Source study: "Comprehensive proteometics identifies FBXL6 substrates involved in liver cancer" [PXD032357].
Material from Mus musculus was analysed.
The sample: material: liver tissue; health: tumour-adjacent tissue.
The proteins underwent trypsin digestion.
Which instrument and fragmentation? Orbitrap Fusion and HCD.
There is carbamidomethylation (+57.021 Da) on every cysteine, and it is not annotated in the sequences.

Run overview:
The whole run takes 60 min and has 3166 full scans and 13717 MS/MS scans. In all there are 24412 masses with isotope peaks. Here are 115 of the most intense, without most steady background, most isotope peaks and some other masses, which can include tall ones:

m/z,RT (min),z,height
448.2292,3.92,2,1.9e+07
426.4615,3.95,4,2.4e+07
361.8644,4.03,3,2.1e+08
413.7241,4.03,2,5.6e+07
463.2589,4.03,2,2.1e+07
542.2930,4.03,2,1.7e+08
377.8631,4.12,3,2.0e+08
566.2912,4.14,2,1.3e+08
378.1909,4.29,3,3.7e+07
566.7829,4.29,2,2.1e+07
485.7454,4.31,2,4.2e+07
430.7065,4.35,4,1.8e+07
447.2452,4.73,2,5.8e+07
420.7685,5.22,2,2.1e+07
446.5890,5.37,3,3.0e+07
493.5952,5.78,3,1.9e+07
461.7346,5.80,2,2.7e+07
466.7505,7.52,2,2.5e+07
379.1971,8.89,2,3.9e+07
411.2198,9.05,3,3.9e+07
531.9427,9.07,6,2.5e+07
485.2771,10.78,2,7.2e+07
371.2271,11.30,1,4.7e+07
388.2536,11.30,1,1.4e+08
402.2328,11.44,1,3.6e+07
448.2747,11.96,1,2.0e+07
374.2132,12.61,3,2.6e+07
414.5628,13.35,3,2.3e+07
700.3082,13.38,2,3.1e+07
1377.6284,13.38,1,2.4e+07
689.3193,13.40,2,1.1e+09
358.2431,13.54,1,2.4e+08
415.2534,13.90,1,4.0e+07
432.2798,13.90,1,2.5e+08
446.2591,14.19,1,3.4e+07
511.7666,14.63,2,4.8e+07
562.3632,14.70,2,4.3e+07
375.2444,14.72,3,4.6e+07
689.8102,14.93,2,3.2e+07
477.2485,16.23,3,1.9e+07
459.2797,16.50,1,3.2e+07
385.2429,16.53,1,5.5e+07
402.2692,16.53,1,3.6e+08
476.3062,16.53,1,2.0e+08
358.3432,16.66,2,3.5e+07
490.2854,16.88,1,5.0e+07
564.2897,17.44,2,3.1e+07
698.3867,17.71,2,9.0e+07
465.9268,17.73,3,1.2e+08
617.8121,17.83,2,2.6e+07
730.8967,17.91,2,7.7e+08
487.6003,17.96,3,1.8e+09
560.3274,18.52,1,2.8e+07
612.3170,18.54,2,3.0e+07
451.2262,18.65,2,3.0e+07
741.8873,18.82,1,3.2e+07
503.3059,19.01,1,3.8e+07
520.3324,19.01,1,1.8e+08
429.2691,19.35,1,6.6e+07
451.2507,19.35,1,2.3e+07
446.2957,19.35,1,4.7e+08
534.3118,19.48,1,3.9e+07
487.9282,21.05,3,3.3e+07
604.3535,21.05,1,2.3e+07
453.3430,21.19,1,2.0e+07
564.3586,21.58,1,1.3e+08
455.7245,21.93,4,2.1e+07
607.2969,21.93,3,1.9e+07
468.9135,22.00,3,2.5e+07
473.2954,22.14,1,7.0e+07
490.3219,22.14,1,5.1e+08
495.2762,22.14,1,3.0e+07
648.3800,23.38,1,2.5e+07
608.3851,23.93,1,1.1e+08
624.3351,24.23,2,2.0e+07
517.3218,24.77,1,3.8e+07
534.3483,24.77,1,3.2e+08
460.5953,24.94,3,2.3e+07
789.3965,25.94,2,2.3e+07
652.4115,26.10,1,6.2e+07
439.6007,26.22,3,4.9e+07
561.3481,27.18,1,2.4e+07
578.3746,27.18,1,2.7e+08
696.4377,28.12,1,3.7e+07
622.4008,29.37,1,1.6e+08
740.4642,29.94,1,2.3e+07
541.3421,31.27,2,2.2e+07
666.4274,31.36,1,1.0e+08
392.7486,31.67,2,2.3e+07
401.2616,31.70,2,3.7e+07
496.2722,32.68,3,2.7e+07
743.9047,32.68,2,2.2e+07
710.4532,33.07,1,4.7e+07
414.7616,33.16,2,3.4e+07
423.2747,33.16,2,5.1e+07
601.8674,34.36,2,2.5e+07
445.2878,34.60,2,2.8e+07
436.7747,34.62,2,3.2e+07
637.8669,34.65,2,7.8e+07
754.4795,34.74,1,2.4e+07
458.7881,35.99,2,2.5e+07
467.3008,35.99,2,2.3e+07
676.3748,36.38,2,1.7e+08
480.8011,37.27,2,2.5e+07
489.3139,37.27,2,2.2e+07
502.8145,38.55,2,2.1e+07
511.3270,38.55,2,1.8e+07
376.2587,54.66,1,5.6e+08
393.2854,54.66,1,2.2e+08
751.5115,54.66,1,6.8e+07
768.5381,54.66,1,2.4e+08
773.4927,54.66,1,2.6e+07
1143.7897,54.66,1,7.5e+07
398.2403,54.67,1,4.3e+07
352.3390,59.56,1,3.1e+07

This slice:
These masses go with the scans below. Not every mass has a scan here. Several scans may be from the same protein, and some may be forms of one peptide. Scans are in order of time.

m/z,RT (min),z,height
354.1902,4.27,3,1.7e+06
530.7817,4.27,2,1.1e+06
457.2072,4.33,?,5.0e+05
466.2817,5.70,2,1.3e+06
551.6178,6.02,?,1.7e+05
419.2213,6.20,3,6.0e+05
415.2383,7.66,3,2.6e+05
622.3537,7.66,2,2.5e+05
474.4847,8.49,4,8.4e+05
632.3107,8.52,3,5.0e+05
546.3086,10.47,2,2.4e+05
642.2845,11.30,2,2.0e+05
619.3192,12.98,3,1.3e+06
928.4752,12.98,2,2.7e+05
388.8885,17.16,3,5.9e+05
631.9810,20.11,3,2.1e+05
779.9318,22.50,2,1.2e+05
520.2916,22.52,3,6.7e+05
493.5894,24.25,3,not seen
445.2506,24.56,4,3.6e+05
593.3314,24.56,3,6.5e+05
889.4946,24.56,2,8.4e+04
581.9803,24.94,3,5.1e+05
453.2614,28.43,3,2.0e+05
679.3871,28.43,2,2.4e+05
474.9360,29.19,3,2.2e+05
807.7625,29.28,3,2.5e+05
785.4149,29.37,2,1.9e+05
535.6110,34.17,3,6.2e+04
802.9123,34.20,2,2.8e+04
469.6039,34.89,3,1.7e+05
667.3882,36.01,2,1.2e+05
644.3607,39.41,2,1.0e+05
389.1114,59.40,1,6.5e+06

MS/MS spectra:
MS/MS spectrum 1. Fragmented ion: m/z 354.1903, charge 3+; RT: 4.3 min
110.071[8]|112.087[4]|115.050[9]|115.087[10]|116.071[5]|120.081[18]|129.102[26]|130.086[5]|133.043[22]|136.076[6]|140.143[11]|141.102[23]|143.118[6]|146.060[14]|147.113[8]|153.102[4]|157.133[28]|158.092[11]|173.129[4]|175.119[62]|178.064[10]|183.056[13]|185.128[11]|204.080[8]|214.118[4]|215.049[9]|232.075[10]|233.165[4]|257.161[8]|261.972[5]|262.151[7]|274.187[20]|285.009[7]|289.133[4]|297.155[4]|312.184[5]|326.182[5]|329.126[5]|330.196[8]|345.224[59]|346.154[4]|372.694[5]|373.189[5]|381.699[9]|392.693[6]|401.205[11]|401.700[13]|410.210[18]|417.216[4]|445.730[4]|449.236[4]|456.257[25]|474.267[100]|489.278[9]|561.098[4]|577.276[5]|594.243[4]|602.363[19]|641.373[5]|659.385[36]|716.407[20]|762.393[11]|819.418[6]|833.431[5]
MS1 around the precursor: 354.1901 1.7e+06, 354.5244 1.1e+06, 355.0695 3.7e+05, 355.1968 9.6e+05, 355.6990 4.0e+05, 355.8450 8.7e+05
Best hit: LACK[GG]EAVR, high, 99%
Protein: T-complex protein 1 subunit alpha (Tcp1, P11983)
Peaks accounted for:
  175.119 y(1)
  274.187 y(2)
  345.224 y(3)
  474.267 y(4)
  716.407 y(5)
  185.128 b(2)
  158.092 y(1)-17
  257.161 y(2)-17
  456.257 y(4)-18
  157.133 a(2)
  204.080 AC-28 internal
  232.075 AC internal
  112.087 imm(R-17)
  133.043 imm(C(cam))

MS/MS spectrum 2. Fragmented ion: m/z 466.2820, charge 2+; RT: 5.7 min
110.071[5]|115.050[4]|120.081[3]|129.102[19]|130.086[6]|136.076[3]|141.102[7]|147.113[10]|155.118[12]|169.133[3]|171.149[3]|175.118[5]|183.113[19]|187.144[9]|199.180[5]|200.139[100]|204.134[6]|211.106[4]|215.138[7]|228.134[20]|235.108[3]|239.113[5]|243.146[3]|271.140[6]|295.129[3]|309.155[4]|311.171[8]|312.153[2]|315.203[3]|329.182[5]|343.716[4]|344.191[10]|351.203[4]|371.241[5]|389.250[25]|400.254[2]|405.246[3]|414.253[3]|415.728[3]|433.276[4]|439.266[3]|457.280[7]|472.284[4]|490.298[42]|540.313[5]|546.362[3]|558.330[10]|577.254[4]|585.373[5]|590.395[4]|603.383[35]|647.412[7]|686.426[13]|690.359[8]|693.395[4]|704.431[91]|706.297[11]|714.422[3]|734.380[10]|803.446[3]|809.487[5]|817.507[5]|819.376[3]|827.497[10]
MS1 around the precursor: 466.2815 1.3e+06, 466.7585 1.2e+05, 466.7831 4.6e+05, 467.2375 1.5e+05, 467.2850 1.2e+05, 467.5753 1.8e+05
Best hit: NLTLTK[GG]K, high, 99%
Protein: Cytosolic 10-formyltetrahydrofolate dehydrogenase (Aldh1l1, Q8R0Y6)
Peaks accounted for:
  147.113 y(1)
  389.250 y(2)
  490.298 y(3)
  603.383 y(4)
  704.431 y(5)
  817.507 y(6)
  228.134 b(2)
  329.182 b(3)
  129.102 y(1)-18
  130.086 y(1)-17
  371.241 y(2)-18
  472.284 y(3)-18
  585.373 y(4)-18
  343.716 y(5)-18^2
  400.254 y(6)-18^2
  211.106 b(2)-17
  311.171 b(3)-18
  312.153 b(3)-17
  200.139 a(2)
  457.280 parent-18^2
  187.144 LT-28 internal
  215.138 LT internal
  344.191 TK[GG] internal

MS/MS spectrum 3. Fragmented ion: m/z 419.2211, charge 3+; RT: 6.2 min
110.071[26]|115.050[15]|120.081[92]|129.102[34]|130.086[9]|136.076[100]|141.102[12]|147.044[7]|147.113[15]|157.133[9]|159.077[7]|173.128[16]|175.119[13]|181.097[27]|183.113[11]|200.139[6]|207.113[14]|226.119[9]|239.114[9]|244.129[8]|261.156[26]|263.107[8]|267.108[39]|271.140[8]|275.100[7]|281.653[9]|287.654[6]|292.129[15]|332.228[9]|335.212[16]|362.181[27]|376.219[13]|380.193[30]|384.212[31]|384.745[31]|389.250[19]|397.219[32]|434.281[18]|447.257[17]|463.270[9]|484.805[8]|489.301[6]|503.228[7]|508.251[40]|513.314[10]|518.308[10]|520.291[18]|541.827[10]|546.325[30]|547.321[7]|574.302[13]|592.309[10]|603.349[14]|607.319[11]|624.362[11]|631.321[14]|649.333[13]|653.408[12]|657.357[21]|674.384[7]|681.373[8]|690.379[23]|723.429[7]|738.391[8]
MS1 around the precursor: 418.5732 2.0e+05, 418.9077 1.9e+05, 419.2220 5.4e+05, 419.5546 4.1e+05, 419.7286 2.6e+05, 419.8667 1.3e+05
Best hit: HELQVEMK[GG]K, high, 98%
Protein: Protein diaphanous homolog 1 (Diaph1, O08808)
Peaks accounted for:
  147.113 y(1)
  389.250 y(2)
  520.291 y(3)
  649.333 y(4)
  267.108 b(2)
  380.193 b(3)
  508.251 b(4)
  607.319 b(5)
  129.102 y(1)-18
  130.086 y(1)-17
  631.321 y(4)-18
  362.181 b(3)-18
  239.114 a(2)
  503.228 EMK[GG] internal
  110.071 imm(H)

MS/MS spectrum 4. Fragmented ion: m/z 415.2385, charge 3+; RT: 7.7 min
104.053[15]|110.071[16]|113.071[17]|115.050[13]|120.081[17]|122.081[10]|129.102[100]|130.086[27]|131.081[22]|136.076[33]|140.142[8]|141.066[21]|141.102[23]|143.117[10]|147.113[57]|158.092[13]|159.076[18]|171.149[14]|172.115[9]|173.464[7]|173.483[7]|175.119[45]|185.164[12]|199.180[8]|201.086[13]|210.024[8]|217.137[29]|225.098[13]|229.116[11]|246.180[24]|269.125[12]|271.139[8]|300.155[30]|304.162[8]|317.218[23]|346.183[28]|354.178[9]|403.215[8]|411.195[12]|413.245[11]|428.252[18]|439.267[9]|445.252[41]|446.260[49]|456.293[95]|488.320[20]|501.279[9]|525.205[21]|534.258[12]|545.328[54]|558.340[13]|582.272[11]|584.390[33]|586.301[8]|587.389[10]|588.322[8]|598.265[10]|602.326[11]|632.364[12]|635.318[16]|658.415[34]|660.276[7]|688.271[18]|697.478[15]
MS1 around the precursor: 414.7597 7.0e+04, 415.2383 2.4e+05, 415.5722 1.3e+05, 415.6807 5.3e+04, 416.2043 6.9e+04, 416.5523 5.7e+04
Best hit: GTQGK[GG]IVEAVK, high, 99%
Protein: Alpha-1-antitrypsin 1-4 (Serpina1d, Q00897) (or a close relative)
Peaks accounted for:
  147.113 y(1)
  246.180 y(2)
  317.218 y(3)
  446.260 y(4)
  545.328 y(5)
  658.415 y(6)
  159.076 b(2)
  129.102 y(1)-18
  130.086 y(1)-17
  428.252 y(4)-18
  141.066 b(2)-18
  269.125 b(3)-18
  131.081 a(2)
  300.155 VEA internal
Probably mixed in: SHGQDYLVGNR (3+), giving y(1) 175.119, b(2) 225.098, y(3) 346.183, y(4) 445.252, b(5) 525.205, b(6) 688.271

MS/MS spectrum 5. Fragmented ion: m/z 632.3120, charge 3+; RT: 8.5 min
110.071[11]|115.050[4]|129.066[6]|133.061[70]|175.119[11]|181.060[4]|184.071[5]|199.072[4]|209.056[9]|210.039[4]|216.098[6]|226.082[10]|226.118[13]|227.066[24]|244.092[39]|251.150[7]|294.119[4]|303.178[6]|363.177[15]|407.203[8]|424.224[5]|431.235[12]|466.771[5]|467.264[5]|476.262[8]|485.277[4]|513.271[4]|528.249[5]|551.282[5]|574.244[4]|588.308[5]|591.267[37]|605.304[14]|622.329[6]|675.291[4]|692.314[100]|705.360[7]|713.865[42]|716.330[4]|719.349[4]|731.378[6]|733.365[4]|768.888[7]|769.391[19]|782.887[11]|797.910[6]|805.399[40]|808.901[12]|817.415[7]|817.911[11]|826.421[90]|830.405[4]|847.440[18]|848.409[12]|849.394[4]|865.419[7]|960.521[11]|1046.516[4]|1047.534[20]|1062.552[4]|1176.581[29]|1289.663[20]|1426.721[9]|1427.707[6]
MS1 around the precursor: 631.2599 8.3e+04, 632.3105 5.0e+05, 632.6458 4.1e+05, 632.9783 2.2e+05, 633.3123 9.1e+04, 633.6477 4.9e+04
Best hit: DQPQHLEK[GG]ITCQQR, high, 99%
Protein: Pleckstrin homology domain-containing family A member 7 (Plekha7, Q3UIL6)
Peaks accounted for:
  175.119 y(1)
  303.178 y(2)
  431.235 y(3)
  591.267 y(4)
  692.314 y(5)
  805.399 y(6)
  1047.534 y(7)
  1176.581 y(8)
  1289.663 y(9)
  1426.721 y(10)
  713.865 y(10)^2
  826.421 y(12)^2
  551.282 y(12)^3
  244.092 b(2)
  719.349 b(6)
  574.244 y(4)-17
  675.291 y(5)-17
  768.888 y(11)-18^2
  817.415 y(12)-18^2
  817.911 y(12)-17^2
  226.082 b(2)-18
  227.066 b(2)-17
  216.098 a(2)
  226.118 QP internal
  251.150 HL internal
  363.177 PQH internal
  476.262 PQHL internal
  605.304 PQHLE internal
  622.329 HLEK[GG] internal
  847.440 PQHLEK[GG] internal
  110.071 imm(H)

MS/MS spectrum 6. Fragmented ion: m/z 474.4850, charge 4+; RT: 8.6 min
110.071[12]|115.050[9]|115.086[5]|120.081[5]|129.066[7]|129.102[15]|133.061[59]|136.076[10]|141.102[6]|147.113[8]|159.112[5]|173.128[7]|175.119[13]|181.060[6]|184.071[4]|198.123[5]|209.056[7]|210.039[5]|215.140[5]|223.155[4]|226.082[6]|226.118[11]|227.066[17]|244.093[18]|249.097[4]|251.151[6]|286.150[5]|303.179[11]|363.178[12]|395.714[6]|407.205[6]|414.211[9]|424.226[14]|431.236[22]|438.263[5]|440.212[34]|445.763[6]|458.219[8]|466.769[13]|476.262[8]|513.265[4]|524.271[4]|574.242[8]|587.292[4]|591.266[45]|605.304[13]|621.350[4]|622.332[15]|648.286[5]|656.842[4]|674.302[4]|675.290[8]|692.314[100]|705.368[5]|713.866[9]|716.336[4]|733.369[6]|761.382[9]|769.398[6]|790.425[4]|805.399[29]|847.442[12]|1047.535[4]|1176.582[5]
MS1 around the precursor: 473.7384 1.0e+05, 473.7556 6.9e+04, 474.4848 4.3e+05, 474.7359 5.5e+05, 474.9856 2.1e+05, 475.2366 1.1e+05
The same neutral mass as scan 5, in a different charge state and at about the same time. Recurring here: that scan's y(2), y(3), y(4), y(5), y(6), y(7), y(8) and y(10)^2.
Best hit: DQPQHLEK[GG]ITCQQR, high, 99%
Protein: Pleckstrin homology domain-containing family A member 7 (Plekha7, Q3UIL6)
Peaks accounted for:
  175.119 y(1)
  303.179 y(2)
  431.236 y(3)
  591.266 y(4)
  692.314 y(5)
  805.399 y(6)
  1047.535 y(7)
  524.271 y(7)^2
  1176.582 y(8)
  713.866 y(10)^2
  244.093 b(2)
  286.150 y(2)-17
  414.211 y(3)-17
  574.242 y(4)-17
  674.302 y(5)-18
  675.290 y(5)-17
  226.082 b(2)-18
  227.066 b(2)-17
  198.123 QP-28 internal
  215.140 IT internal
  223.155 HL-28 internal
  226.118 QP internal
  251.151 HL internal
  363.178 PQH internal
  476.262 PQHL internal
  605.304 PQHLE internal
  622.332 HLEK[GG] internal
  847.442 PQHLEK[GG] internal
  110.071 imm(H)

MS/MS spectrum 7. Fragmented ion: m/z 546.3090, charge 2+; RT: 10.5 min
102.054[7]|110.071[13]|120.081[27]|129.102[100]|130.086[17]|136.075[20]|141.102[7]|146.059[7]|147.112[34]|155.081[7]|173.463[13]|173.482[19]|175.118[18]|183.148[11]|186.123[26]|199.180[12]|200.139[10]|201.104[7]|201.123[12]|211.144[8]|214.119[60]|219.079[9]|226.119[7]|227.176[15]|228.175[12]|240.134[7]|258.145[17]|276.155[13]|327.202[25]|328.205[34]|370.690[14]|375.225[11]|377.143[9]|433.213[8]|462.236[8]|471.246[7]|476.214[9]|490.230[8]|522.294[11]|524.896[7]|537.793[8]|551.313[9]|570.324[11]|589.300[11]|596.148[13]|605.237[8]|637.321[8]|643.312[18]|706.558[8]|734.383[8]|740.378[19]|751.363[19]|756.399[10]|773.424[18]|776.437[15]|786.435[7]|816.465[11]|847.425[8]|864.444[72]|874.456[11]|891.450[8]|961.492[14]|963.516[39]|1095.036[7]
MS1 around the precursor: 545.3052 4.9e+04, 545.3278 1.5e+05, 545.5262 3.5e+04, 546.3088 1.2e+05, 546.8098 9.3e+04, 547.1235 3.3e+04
Best hit: KVINDFVEK, high, 99%
Protein: Alpha-1-antitrypsin 1-4 (Serpina1d, Q00897) (or a close relative)
Peaks accounted for:
  147.112 y(1)
  276.155 y(2)
  375.225 y(3)
  522.294 y(4)
  637.321 y(5)
  751.363 y(6)
  864.444 y(7)
  963.516 y(8)
  228.175 b(2)
  570.324 b(5)
  816.465 b(7)
  129.102 y(1)-18
  130.086 y(1)-17
  258.145 y(2)-18
  847.425 y(7)-17
  211.144 b(2)-17
  537.793 parent-17^2
  327.202 VIN internal
  377.143 NDF internal
  476.214 NDFV internal
  490.230 INDF internal
  102.054 imm(E)
  120.081 imm(F)

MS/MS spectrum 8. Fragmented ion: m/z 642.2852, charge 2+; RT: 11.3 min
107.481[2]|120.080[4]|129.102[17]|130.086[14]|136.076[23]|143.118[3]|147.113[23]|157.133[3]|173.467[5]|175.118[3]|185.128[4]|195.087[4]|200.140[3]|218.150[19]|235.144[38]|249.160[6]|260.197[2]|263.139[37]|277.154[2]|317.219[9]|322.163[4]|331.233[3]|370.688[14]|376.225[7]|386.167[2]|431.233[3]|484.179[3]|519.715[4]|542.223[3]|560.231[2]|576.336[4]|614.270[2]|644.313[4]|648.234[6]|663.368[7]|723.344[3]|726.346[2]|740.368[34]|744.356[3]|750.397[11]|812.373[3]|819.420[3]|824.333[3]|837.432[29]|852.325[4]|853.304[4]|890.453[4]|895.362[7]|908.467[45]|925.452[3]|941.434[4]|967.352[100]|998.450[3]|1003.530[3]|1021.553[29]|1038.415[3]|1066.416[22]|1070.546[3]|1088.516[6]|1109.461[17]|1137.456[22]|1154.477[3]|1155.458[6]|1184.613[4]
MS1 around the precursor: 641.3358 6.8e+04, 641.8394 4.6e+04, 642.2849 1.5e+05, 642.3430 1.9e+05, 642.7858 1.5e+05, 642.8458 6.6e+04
Best hit: GGGGGGPGEGFDVAK with a sodium ion in place of a proton (+21.982 Da) (unlocalised), fairly high, 90%
Protein: Developmentally-regulated GTP-binding protein 1 (Drg1, P32233)
Peaks accounted for:
  147.113 y(1)
  218.150 y(2)
  317.219 y(3)
  941.434 y(9)
  998.450 y(10)
  648.234 b(9)
  852.325 b(11)
  967.352 b(12)
  1066.416 b(13)
  1137.456 b(14)
  129.102 y(1)-18
  130.086 y(1)-17
  200.140 y(2)-18
  824.333 a(11)
  1109.461 a(14)
  120.080 imm(F)

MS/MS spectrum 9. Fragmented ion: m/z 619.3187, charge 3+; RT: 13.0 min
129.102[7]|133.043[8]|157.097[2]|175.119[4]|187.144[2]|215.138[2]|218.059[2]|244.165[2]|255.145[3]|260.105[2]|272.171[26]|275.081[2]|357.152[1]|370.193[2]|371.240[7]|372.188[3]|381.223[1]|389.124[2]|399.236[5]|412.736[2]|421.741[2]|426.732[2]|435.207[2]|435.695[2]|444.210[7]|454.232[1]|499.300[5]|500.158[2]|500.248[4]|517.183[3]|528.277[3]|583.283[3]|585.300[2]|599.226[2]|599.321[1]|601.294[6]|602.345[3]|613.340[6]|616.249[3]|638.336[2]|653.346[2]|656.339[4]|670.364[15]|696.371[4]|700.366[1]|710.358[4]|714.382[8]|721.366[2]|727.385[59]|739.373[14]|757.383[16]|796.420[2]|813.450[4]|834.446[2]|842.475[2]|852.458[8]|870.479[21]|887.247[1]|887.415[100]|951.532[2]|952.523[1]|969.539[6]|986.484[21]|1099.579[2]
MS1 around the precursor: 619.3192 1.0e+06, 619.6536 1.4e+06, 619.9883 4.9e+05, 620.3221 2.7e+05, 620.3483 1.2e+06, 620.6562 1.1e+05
Best hit: GVK[GG]EGATLVCGGNQVPR, high, 99%
Protein: Cytosolic 10-formyltetrahydrofolate dehydrogenase (Aldh1l1, Q8R0Y6)
Peaks accounted for:
  175.119 y(1)
  272.171 y(2)
  371.240 y(3)
  499.300 y(4)
  613.340 y(5)
  670.364 y(6)
  727.385 y(7)
  887.415 y(8)
  444.210 y(8)^2
  986.484 y(9)
  1099.579 y(10)
  157.097 b(2)
  399.236 b(3)
  528.277 b(4)
  585.300 b(5)
  656.339 b(6)
  757.383 b(7)
  969.539 b(9)
  255.145 y(2)-17
  710.358 y(7)-17
  435.695 y(8)-17^2
  381.223 b(3)-18
  739.373 b(7)-18
  370.193 b(7)-18^2
  852.458 b(8)-18
  426.732 b(8)-18^2
  951.532 b(9)-18
  129.102 a(2)
  187.144 TL-28 internal
  215.138 TL internal
  218.059 CG internal
  260.105 VC internal
  275.081 CGG internal
  357.152 GGNQ internal
  372.188 K[GG]E internal
  389.124 CGGN internal
  500.248 K[GG]EGA internal
  133.043 imm(C(cam))

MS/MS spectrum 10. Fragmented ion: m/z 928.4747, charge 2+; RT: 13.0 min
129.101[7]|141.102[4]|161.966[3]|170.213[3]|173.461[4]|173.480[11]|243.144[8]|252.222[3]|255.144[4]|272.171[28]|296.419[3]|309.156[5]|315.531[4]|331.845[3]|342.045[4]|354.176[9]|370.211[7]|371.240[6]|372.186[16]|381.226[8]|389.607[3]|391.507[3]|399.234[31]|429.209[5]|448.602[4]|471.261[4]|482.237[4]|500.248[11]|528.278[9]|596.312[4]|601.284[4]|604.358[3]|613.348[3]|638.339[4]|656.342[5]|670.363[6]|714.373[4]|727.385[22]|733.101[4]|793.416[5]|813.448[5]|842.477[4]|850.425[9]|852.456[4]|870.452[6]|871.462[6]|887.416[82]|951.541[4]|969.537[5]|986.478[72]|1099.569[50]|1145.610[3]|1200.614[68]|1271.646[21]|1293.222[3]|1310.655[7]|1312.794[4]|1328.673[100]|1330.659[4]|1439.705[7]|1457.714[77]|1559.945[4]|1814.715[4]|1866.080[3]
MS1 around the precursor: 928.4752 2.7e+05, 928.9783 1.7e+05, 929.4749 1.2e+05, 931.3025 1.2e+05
Same neutral mass as scan 9, in a different charge state and at about the same time. Shared peaks include scan 9's y(2), y(3), y(5), y(6), y(7), y(8), y(9) and y(10).
Best hit: GVK[GG]EGATLVCGGNQVPR, high, 99%
Protein: Cytosolic 10-formyltetrahydrofolate dehydrogenase (Aldh1l1, Q8R0Y6)
Peaks accounted for:
  272.171 y(2)
  371.240 y(3)
  613.348 y(5)
  670.363 y(6)
  727.385 y(7)
  887.416 y(8)
  986.478 y(9)
  1099.569 y(10)
  1200.614 y(11)
  1271.646 y(12)
  1328.673 y(13)
  1457.714 y(14)
  850.425 y(15)^2
  399.234 b(3)
  528.278 b(4)
  656.342 b(6)
  969.537 b(9)
  255.144 y(2)-17
  596.312 y(5)-17
  1310.655 y(13)-18
  1439.705 y(14)-18
  381.226 b(3)-18
  852.456 b(8)-18
  129.101 a(2)
  354.176 K[GG]E-18 internal
  372.186 K[GG]E internal
  429.209 K[GG]EG internal
  500.248 K[GG]EGA internal

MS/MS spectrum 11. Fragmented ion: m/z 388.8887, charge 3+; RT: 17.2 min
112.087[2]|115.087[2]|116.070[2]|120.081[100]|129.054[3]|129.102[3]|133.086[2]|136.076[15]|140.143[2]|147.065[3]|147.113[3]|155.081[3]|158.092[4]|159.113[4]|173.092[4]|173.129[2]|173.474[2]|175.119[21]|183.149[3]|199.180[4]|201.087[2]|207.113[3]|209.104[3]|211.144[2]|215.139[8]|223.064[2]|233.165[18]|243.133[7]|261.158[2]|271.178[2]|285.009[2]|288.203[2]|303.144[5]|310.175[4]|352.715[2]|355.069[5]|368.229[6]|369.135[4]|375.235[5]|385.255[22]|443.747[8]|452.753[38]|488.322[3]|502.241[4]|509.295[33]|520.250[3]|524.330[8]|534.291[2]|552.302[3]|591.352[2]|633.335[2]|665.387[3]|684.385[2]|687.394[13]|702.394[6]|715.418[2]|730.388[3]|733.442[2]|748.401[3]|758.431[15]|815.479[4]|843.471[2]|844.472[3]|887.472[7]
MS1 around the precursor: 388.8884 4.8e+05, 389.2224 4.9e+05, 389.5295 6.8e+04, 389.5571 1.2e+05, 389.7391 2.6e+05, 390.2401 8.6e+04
Best hit: FIQRVNPYK, medium, 70%
Protein: Vomeronasal 2, receptor 104 (Vmn2r104, E9Q2J5), if the peptide is right
Peaks accounted for:
  147.113 y(1)
  310.175 y(2)
  452.753 y(7)^2
  509.295 y(8)^2
  261.158 b(2)
  758.431 b(6)
  129.102 y(1)-18
  887.472 y(7)-17
  233.165 a(2)
  112.087 imm(R-17)
  120.081 imm(F)
  136.076 imm(Y)

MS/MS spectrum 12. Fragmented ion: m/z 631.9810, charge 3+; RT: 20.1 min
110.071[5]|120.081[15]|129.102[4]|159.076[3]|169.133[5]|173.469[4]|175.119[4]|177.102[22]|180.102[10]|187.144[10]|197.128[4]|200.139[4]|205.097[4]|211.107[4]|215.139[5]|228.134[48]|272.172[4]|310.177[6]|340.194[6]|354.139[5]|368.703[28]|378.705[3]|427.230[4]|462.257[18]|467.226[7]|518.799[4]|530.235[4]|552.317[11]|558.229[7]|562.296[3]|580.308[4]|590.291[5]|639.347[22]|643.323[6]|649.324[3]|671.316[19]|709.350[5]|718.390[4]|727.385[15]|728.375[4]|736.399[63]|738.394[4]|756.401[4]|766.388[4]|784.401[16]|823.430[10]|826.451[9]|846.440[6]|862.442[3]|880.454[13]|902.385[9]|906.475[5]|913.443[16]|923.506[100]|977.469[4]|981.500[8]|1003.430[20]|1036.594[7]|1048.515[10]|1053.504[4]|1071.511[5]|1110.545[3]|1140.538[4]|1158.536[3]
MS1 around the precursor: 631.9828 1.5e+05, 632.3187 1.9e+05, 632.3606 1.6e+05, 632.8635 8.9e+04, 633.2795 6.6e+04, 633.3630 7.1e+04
Best hit: GFDTHLLETGSPSK[GG]YK, high, 99%
Protein: Prolactin receptor (Prlr, G3UVW6)
Peaks accounted for:
  310.177 y(2)
  552.317 y(3)
  639.347 y(4)
  736.399 y(5)
  368.703 y(5)^2
  823.430 y(6)
  880.454 y(7)
  981.500 y(8)
  1110.545 y(9)
  205.097 b(2)
  558.229 b(5)
  671.316 b(6)
  784.401 b(7)
  913.443 b(8)
  1071.511 b(10)
  1158.536 b(11)
  129.102 y(1)-18
  718.390 y(5)-18
  862.442 y(7)-18
  766.388 b(7)-18
  1053.504 b(10)-18
  1140.538 b(11)-18
  177.102 a(2)
  530.235 a(5)
  643.323 a(6)
  756.401 a(7)
  159.076 TG internal
  354.139 DTH internal
  427.230 PSK[GG] internal
  467.226 DTHL internal
  590.291 PSK[GG]Y internal
  110.071 imm(H)
  120.081 imm(F)
Probably mixed in: LNIPVNQVNPR (2+), giving y(1) 175.119, b(2) 228.134, y(2) 272.172, y(6) 727.385, y(7) 826.451, y(8) 923.506, y(9) 1036.594

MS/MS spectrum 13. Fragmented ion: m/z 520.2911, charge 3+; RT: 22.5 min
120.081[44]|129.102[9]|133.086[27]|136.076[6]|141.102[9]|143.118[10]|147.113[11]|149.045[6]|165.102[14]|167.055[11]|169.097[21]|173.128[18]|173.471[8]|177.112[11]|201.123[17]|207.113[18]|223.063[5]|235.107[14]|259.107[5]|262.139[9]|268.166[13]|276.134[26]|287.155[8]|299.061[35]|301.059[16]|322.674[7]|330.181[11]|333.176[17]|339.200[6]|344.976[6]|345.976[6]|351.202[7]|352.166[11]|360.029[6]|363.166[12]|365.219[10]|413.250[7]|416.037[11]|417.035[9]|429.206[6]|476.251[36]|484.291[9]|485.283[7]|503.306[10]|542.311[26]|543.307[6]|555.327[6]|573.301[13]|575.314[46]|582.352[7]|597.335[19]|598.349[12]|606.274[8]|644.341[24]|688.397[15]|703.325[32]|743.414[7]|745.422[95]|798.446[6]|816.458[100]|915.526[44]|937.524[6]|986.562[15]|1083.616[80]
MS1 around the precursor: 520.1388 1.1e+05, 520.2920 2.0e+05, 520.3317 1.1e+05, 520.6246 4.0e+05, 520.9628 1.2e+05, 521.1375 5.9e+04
Best hit: ISFQPAVAGIK[GG]ADK, high, 99%
Protein: Integral membrane protein 2C (Itm2c, Q91VK4)
Peaks accounted for:
  147.113 y(1)
  262.139 y(2)
  333.176 y(3)
  575.314 y(4)
  688.397 y(5)
  745.422 y(6)
  816.458 y(7)
  915.526 y(8)
  986.562 y(9)
  1083.616 y(10)
  542.311 y(10)^2
  201.123 b(2)
  476.251 b(4)
  573.301 b(5)
  644.341 b(6)
  743.414 b(7)
  129.102 y(1)-18
  798.446 y(7)-18
  597.335 y(11)-18^2
  330.181 b(3)-18
  173.128 a(2)
  141.102 PA-28 internal
  169.097 PA internal
  207.113 SF-28 internal
  235.107 SF internal
  268.166 PAV internal
  276.134 FQ internal
  339.200 PAVA internal
  363.166 SFQ internal
  413.250 GIK[GG] internal
  429.206 K[GG]AD internal
  484.291 AGIK[GG] internal
  120.081 imm(F)

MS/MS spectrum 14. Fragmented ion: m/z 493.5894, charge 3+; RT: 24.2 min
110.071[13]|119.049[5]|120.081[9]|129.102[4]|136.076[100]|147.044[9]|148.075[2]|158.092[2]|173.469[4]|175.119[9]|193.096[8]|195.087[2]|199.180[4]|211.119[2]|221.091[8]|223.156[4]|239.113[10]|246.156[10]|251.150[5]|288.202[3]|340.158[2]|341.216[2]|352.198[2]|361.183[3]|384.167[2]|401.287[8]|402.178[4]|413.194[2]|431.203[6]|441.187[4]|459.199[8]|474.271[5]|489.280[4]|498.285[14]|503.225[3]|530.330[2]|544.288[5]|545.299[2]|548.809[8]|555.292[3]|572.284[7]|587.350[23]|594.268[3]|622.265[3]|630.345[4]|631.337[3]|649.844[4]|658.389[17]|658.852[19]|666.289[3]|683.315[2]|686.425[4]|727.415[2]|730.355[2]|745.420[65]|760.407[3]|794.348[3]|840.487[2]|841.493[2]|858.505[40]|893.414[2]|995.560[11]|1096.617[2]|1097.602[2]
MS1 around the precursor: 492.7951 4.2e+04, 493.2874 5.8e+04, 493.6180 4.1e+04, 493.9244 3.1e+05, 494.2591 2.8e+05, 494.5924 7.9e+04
Best hit: none found

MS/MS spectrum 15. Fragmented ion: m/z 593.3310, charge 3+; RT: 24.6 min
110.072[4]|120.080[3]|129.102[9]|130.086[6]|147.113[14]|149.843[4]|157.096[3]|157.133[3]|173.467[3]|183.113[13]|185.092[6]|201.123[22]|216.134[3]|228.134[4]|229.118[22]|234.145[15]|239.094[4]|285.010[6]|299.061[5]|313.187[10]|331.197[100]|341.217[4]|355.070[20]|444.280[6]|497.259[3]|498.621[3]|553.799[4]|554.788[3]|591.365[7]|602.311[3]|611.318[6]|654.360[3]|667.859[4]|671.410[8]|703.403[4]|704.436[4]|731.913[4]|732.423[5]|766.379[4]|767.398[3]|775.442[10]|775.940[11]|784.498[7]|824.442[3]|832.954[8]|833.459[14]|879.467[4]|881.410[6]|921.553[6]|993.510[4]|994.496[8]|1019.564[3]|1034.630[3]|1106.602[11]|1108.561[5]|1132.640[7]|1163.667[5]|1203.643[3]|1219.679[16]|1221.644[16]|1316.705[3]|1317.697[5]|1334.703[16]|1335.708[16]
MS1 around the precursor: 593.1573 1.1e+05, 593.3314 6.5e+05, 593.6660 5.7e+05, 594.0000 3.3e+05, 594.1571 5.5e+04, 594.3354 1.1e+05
Best hit: LDSGK[GG]ELHINLIPSK, high, 99%
Protein: Heat shock protein HSP 90-alpha (Hsp90aa1, P07901)
Peaks accounted for:
  147.113 y(1)
  234.145 y(2)
  331.197 y(3)
  444.280 y(4)
  671.410 y(6)
  784.498 y(7)
  921.553 y(8)
  1034.630 y(9)
  1163.667 y(10)
  703.403 y(11)^2
  731.913 y(12)^2
  775.442 y(13)^2
  832.954 y(14)^2
  229.118 b(2)
  994.496 b(8)
  1221.644 b(10)
  611.318 b(10)^2
  1334.703 b(11)
  667.859 b(11)^2
  129.102 y(1)-18
  130.086 y(1)-17
  216.134 y(2)-18
  313.187 y(3)-18
  157.096 y(3)-18^2
  824.442 y(14)-17^2
  602.311 b(10)-18^2
  1316.705 b(11)-18
  1317.697 b(11)-17
  201.123 a(2)
  185.092 PS internal
  228.134 IN internal
  341.217 INL internal
  110.072 imm(H)
  775.940 y(13)^2 iso1
  833.459 y(14)^2 iso1
  1335.708 b(11) iso1

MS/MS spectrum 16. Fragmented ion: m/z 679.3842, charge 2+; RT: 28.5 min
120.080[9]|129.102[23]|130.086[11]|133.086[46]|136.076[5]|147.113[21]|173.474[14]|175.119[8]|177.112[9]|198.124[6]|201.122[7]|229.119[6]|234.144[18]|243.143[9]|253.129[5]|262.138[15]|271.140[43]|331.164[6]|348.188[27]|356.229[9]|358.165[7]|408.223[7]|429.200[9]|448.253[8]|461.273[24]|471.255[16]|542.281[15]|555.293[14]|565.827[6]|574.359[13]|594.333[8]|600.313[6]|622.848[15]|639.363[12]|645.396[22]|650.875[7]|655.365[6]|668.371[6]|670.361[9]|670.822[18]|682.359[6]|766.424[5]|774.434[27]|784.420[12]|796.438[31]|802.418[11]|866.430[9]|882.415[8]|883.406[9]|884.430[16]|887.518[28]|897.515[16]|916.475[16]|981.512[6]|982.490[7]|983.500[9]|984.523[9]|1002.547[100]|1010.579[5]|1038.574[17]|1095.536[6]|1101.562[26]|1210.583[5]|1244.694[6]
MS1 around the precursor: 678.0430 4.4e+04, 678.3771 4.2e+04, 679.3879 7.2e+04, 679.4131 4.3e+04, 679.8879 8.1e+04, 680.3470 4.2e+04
Best hit: LK[GG]DLEALLNSK, fairly high, 90%
Protein: Prelamin-A/C (Lmna, P48678)
Peaks accounted for:
  147.113 y(1)
  234.144 y(2)
  348.188 y(3)
  461.273 y(4)
  574.359 y(5)
  645.396 y(6)
  774.434 y(7)
  887.518 y(8)
  1002.547 y(9)
  1244.694 y(10)
  622.848 y(10)^2
  356.229 b(2)
  471.255 b(3)
  784.420 b(6)
  897.515 b(7)
  1010.579 b(8)
  129.102 y(1)-18
  130.086 y(1)-17
  331.164 y(3)-17
  984.523 y(9)-18
  201.122 DL-28 internal
  229.119 DL internal
  429.200 DLEA internal

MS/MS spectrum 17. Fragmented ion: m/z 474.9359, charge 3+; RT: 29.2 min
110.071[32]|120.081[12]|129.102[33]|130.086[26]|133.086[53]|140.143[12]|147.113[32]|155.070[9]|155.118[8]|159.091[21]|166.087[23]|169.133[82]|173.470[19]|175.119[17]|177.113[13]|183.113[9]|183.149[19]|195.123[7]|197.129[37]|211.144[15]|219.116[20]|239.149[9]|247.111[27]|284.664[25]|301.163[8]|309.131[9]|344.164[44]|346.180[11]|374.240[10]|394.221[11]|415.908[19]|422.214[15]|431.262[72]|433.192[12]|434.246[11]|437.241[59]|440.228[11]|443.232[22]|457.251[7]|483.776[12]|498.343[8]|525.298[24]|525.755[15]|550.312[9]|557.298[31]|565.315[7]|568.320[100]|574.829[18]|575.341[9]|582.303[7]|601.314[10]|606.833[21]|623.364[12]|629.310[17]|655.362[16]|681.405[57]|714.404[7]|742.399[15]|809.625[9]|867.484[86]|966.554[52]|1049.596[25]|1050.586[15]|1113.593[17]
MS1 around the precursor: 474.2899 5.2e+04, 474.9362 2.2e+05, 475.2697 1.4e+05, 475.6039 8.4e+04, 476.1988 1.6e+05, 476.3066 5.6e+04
Best hit: LPVM[Oxidation]VWIHGGGLK, high, 99%
Protein: Carboxylesterase 1F (Ces1f, Q91WU0)
Peaks accounted for:
  147.113 y(1)
  374.240 y(4)
  431.262 y(5)
  568.320 y(6)
  284.664 y(6)^2
  681.405 y(7)
  867.484 y(8)
  434.246 y(8)^2
  966.554 y(9)
  483.776 y(9)^2
  1113.593 y(10)
  557.298 y(10)^2
  606.833 y(11)^2
  655.362 y(12)^2
  437.241 y(12)^3
  211.144 b(2)
  457.251 b(4)
  742.399 b(6)
  582.303 b(11)^2
  129.102 y(1)-18
  130.086 y(1)-17
  1049.596 y(10)-64
  525.298 y(10)-64^2
  574.829 y(11)-64^2
  623.364 y(12)-64^2
  183.149 a(2)
  714.404 a(6)
  169.133 PV-28 internal
  197.129 PV internal
  219.116 VM[Oxidation]-28 internal
  247.111 VM[Oxidation] internal
  309.131 HGGG internal
  344.164 PVM[Oxidation] internal
  346.180 VM[Oxidation]V internal
  433.192 M[Oxidation]VW internal
  443.232 PVM[Oxidation]V internal
  629.310 PVM[Oxidation]VW internal
  110.071 imm(H)
  159.091 imm(W)

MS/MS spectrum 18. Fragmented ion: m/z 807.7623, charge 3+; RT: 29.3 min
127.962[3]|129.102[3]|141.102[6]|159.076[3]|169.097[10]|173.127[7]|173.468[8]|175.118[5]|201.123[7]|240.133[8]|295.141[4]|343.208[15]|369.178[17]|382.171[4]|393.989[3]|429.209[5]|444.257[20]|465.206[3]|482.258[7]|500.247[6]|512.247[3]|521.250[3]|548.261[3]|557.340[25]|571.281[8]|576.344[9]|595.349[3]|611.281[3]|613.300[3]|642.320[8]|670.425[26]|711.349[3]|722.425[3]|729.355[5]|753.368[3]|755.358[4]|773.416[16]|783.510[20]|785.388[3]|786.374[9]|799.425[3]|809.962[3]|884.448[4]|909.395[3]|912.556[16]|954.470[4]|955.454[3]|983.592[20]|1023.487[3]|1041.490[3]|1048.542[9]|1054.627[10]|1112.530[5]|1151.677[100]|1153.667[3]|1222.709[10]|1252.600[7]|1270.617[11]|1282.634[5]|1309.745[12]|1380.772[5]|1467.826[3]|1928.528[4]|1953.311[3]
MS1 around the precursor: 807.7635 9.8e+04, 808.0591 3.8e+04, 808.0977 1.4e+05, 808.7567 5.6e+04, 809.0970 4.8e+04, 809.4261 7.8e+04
Best hit: ADK[GG]AAASGPASASAPAAEILLTPAR, high, 99%
Protein: Integral membrane protein 2C (Itm2c, Q91VK4)
Peaks accounted for:
  175.118 y(1)
  343.208 y(3)
  444.257 y(4)
  557.340 y(5)
  670.425 y(6)
  783.510 y(7)
  912.556 y(8)
  983.592 y(9)
  1054.627 y(10)
  1151.677 y(11)
  576.344 y(11)^2
  1222.709 y(12)
  1309.745 y(13)
  1380.772 y(14)
  1467.826 y(15)
  429.209 b(3)
  500.247 b(4)
  571.281 b(5)
  642.320 b(6)
  729.355 b(7)
  786.374 b(8)
  954.470 b(10)
  1041.490 b(11)
  521.250 b(11)^2
  1112.530 b(12)
  1270.617 b(14)
  755.358 b(17)^2
  711.349 b(7)-18
  1023.487 b(11)-18
  512.247 b(11)-18^2
  548.261 b(12)-17^2
  1252.600 b(14)-18
  159.076 a(2)
  141.102 PA-28 internal
  169.097 PA internal
  240.133 APA internal
  369.178 PAAE internal
  482.258 PAAEI internal
  595.349 PAAEIL internal

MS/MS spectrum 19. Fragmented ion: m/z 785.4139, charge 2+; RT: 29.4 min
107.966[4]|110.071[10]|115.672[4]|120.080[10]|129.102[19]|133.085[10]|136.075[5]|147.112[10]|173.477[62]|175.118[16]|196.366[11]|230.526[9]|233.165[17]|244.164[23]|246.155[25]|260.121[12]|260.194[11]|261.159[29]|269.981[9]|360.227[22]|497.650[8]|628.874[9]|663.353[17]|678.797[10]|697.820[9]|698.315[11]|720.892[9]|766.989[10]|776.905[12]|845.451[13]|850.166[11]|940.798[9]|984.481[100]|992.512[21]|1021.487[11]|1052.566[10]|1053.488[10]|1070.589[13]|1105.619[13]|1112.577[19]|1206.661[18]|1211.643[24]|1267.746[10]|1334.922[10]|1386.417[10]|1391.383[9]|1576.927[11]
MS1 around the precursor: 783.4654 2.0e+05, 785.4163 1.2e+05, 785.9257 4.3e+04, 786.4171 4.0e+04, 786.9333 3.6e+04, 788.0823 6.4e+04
Best hit: none found

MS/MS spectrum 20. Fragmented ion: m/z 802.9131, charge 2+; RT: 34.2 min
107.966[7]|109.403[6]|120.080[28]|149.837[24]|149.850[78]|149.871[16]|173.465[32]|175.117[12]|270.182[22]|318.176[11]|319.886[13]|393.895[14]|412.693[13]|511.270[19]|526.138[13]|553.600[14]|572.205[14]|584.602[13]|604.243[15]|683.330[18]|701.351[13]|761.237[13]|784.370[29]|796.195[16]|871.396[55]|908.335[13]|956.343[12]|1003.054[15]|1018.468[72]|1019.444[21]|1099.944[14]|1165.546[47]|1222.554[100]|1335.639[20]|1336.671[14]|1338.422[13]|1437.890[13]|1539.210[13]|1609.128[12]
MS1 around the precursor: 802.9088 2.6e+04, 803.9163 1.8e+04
Best hit: LGVLGFFSTGDQHAR, high, 99%
Protein: Pyrethroid hydrolase Ces2a (Ces2a, Q8QZR3) (or a close relative)
Peaks accounted for:
  175.117 y(1)
  511.270 y(4)
  683.330 y(6)
  784.370 y(7)
  871.396 y(8)
  1018.468 y(9)
  1165.546 y(10)
  1222.554 y(11)
  1335.639 y(12)
  270.182 b(3)
  120.080 imm(F)

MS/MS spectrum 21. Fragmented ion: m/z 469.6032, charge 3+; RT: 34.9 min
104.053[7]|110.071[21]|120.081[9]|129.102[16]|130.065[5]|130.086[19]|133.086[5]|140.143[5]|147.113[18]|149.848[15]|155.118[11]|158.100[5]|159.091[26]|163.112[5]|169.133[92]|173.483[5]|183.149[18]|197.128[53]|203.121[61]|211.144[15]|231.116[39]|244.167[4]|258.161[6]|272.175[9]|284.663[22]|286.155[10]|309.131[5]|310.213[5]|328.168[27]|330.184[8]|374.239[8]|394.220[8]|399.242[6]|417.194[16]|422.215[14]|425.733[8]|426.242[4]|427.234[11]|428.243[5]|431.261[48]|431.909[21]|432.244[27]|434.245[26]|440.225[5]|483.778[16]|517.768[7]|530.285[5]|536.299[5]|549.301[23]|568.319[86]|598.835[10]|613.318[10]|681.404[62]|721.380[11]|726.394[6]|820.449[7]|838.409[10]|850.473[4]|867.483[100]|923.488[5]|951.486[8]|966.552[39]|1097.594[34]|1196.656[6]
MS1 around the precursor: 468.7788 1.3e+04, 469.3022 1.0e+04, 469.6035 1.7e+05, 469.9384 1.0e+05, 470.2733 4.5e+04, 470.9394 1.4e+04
Relative to scan 17, the neutral mass is about 16.00 Da lighter. Shared peaks include scan 17's y(5), y(6), y(6)^2, y(7), y(8), y(8)^2, y(9) and y(9)^2. Moved by the same mass, divided by the ion's charge: scan 17's b(6) to 726.394, y(10) to 1097.594, y(10)^2 to 549.301, y(11)^2 to 598.835, y(12)^3 to 431.909.
Best hit: LPVMVWIHGGGLK, high, 99%
Protein: Carboxylesterase 1F (Ces1f, Q91WU0)
Peaks accounted for:
  147.113 y(1)
  374.239 y(4)
  431.261 y(5)
  568.319 y(6)
  284.663 y(6)^2
  681.404 y(7)
  867.483 y(8)
  434.245 y(8)^2
  966.552 y(9)
  483.778 y(9)^2
  1097.594 y(10)
  549.301 y(10)^2
  1196.656 y(11)
  598.835 y(11)^2
  431.909 y(12)^3
  211.144 b(2)
  310.213 b(3)
  726.394 b(6)
  129.102 y(1)-18
  130.086 y(1)-17
  425.733 y(8)-17^2
  183.149 a(2)
  169.133 PV-28 internal
  197.128 PV internal
  203.121 VM-28 internal
  231.116 VM internal
  258.161 VW-28 internal
  286.155 VW internal
  309.131 HGGG internal
  328.168 PVM internal
  330.184 VMV internal
  417.194 MVW internal
  427.234 PVMV internal
  536.299 VWIH internal
  613.318 PVMVW internal
  104.053 imm(M)
  110.071 imm(H)
  159.091 imm(W)
  432.244 y(12)^3 iso1

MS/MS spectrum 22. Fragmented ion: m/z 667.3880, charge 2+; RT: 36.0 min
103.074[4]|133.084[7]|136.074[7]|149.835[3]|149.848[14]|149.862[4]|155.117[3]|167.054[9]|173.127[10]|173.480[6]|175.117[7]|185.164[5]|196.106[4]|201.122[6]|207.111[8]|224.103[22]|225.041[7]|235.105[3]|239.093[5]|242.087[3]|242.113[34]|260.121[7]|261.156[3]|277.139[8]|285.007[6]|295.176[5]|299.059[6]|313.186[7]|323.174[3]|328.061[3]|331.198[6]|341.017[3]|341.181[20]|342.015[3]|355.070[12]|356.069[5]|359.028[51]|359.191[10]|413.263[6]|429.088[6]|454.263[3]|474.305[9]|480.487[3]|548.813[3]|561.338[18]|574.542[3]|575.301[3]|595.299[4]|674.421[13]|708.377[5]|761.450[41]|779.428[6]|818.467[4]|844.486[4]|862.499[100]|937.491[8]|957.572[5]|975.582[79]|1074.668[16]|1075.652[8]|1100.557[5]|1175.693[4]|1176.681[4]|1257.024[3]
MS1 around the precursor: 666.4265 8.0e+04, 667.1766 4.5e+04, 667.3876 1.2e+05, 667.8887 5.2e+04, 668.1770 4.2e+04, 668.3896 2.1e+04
Best hit: GTTVITSLSSVLR, high, 99%
Protein: Cytochrome P450 2C54 (Cyp2c54, Q6XVG2)
Peaks accounted for:
  175.117 y(1)
  474.305 y(4)
  561.338 y(5)
  674.421 y(6)
  761.450 y(7)
  862.499 y(8)
  975.582 y(9)
  1074.668 y(10)
  1175.693 y(11)
  260.121 b(3)
  359.191 b(4)
  844.486 y(8)-18
  957.572 y(9)-18
  242.113 b(3)-18
  341.181 b(4)-18
  454.263 b(5)-18
  331.198 a(4)
  173.127 TV-28 internal
  201.122 TV internal
Probably mixed in: SFYGTALFLCR (2+), giving y(4) 595.299, y(6) 779.428, y(8) 937.491, y(9) 1100.557

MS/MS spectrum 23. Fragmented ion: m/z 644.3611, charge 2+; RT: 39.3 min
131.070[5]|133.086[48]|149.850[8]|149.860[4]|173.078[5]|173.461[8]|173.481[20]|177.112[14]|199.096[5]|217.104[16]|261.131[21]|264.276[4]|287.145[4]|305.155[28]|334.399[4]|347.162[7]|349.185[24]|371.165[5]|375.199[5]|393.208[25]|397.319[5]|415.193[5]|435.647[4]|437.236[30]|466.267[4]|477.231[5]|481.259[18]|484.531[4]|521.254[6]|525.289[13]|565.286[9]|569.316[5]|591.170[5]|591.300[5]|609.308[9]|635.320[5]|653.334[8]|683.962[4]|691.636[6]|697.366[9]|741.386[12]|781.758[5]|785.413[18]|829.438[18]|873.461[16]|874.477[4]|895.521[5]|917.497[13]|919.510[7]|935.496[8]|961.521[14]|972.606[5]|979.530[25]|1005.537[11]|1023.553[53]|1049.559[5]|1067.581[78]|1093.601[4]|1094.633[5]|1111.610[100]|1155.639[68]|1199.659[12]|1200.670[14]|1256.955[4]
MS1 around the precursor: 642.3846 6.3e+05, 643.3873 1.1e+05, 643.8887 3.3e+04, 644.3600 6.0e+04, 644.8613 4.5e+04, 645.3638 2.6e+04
Best hit: none found

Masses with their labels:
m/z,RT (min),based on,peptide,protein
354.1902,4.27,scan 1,LACK[GG]EAVR,Tcp1
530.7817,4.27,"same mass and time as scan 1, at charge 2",LACK[GG]EAVR,Tcp1
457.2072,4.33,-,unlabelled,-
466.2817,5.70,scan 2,NLTLTK[GG]K,Aldh1l1
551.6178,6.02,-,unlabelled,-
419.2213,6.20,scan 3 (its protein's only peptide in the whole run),HELQVEMK[GG]K,Diaph1 (rests on one peptide)
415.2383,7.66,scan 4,GTQGK[GG]IVEAVK,Serpina1d (or a close relative)
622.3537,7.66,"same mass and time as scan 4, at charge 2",GTQGK[GG]IVEAVK,Serpina1d (or a close relative)
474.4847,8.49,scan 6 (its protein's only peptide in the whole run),DQPQHLEK[GG]ITCQQR,Plekha7 (rests on one peptide)
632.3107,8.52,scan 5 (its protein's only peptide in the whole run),DQPQHLEK[GG]ITCQQR,Plekha7 (rests on one peptide)
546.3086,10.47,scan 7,KVINDFVEK,Serpina1d (or a close relative)
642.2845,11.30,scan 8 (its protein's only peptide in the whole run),"GGGGGGPGEGFDVAK, carrying a sodium ion in place of a proton (+21.982 Da) at an undetermined site",Drg1 (rests on one peptide)
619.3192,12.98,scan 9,GVK[GG]EGATLVCGGNQVPR,Aldh1l1
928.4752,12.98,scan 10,GVK[GG]EGATLVCGGNQVPR,Aldh1l1
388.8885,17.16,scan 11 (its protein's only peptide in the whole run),FIQRVNPYK (uncertain),"Vmn2r104, if the peptide is right (rests on one peptide)"
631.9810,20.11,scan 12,GFDTHLLETGSPSK[GG]YK,Prlr
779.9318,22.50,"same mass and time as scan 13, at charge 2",ISFQPAVAGIK[GG]ADK,Itm2c
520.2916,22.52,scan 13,ISFQPAVAGIK[GG]ADK,Itm2c
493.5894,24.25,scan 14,unlabelled,-
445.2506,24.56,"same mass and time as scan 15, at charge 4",LDSGK[GG]ELHINLIPSK,Hsp90aa1
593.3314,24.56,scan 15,LDSGK[GG]ELHINLIPSK,Hsp90aa1
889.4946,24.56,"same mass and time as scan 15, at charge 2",LDSGK[GG]ELHINLIPSK,Hsp90aa1
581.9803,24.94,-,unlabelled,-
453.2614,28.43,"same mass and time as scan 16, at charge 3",LK[GG]DLEALLNSK,Lmna
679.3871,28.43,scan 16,LK[GG]DLEALLNSK,Lmna
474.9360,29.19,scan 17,LPVM[Oxidation]VWIHGGGLK,Ces1f
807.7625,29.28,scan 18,ADK[GG]AAASGPASASAPAAEILLTPAR,Itm2c
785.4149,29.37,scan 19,unlabelled,-
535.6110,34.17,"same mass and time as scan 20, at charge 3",LGVLGFFSTGDQHAR,Ces2a (or a close relative)
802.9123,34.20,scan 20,LGVLGFFSTGDQHAR,Ces2a (or a close relative)
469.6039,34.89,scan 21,LPVMVWIHGGGLK,Ces1f
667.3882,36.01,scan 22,GTTVITSLSSVLR,Cyp2c54
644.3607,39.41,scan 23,unlabelled,-
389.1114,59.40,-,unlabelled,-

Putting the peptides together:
- Scans 2, 9 and 10: 2 peptides of Cytosolic 10-formyltetrahydrofolate dehydrogenase (Aldh1l1, Q8R0Y6). These scans cover residues 555-561 and 765-781 of its 902 residues.
- Scans 4 and 7: 2 peptides of Alpha-1-antitrypsin 1-4 (Serpina1d, Q00897). These scans cover residues 173-192 of its 413 residues. Each could also come from a close relative.
- Scans 13 and 18: 2 peptides of Integral membrane protein 2C (Itm2c, Q91VK4). These scans cover residues 4-42 of its 269 residues.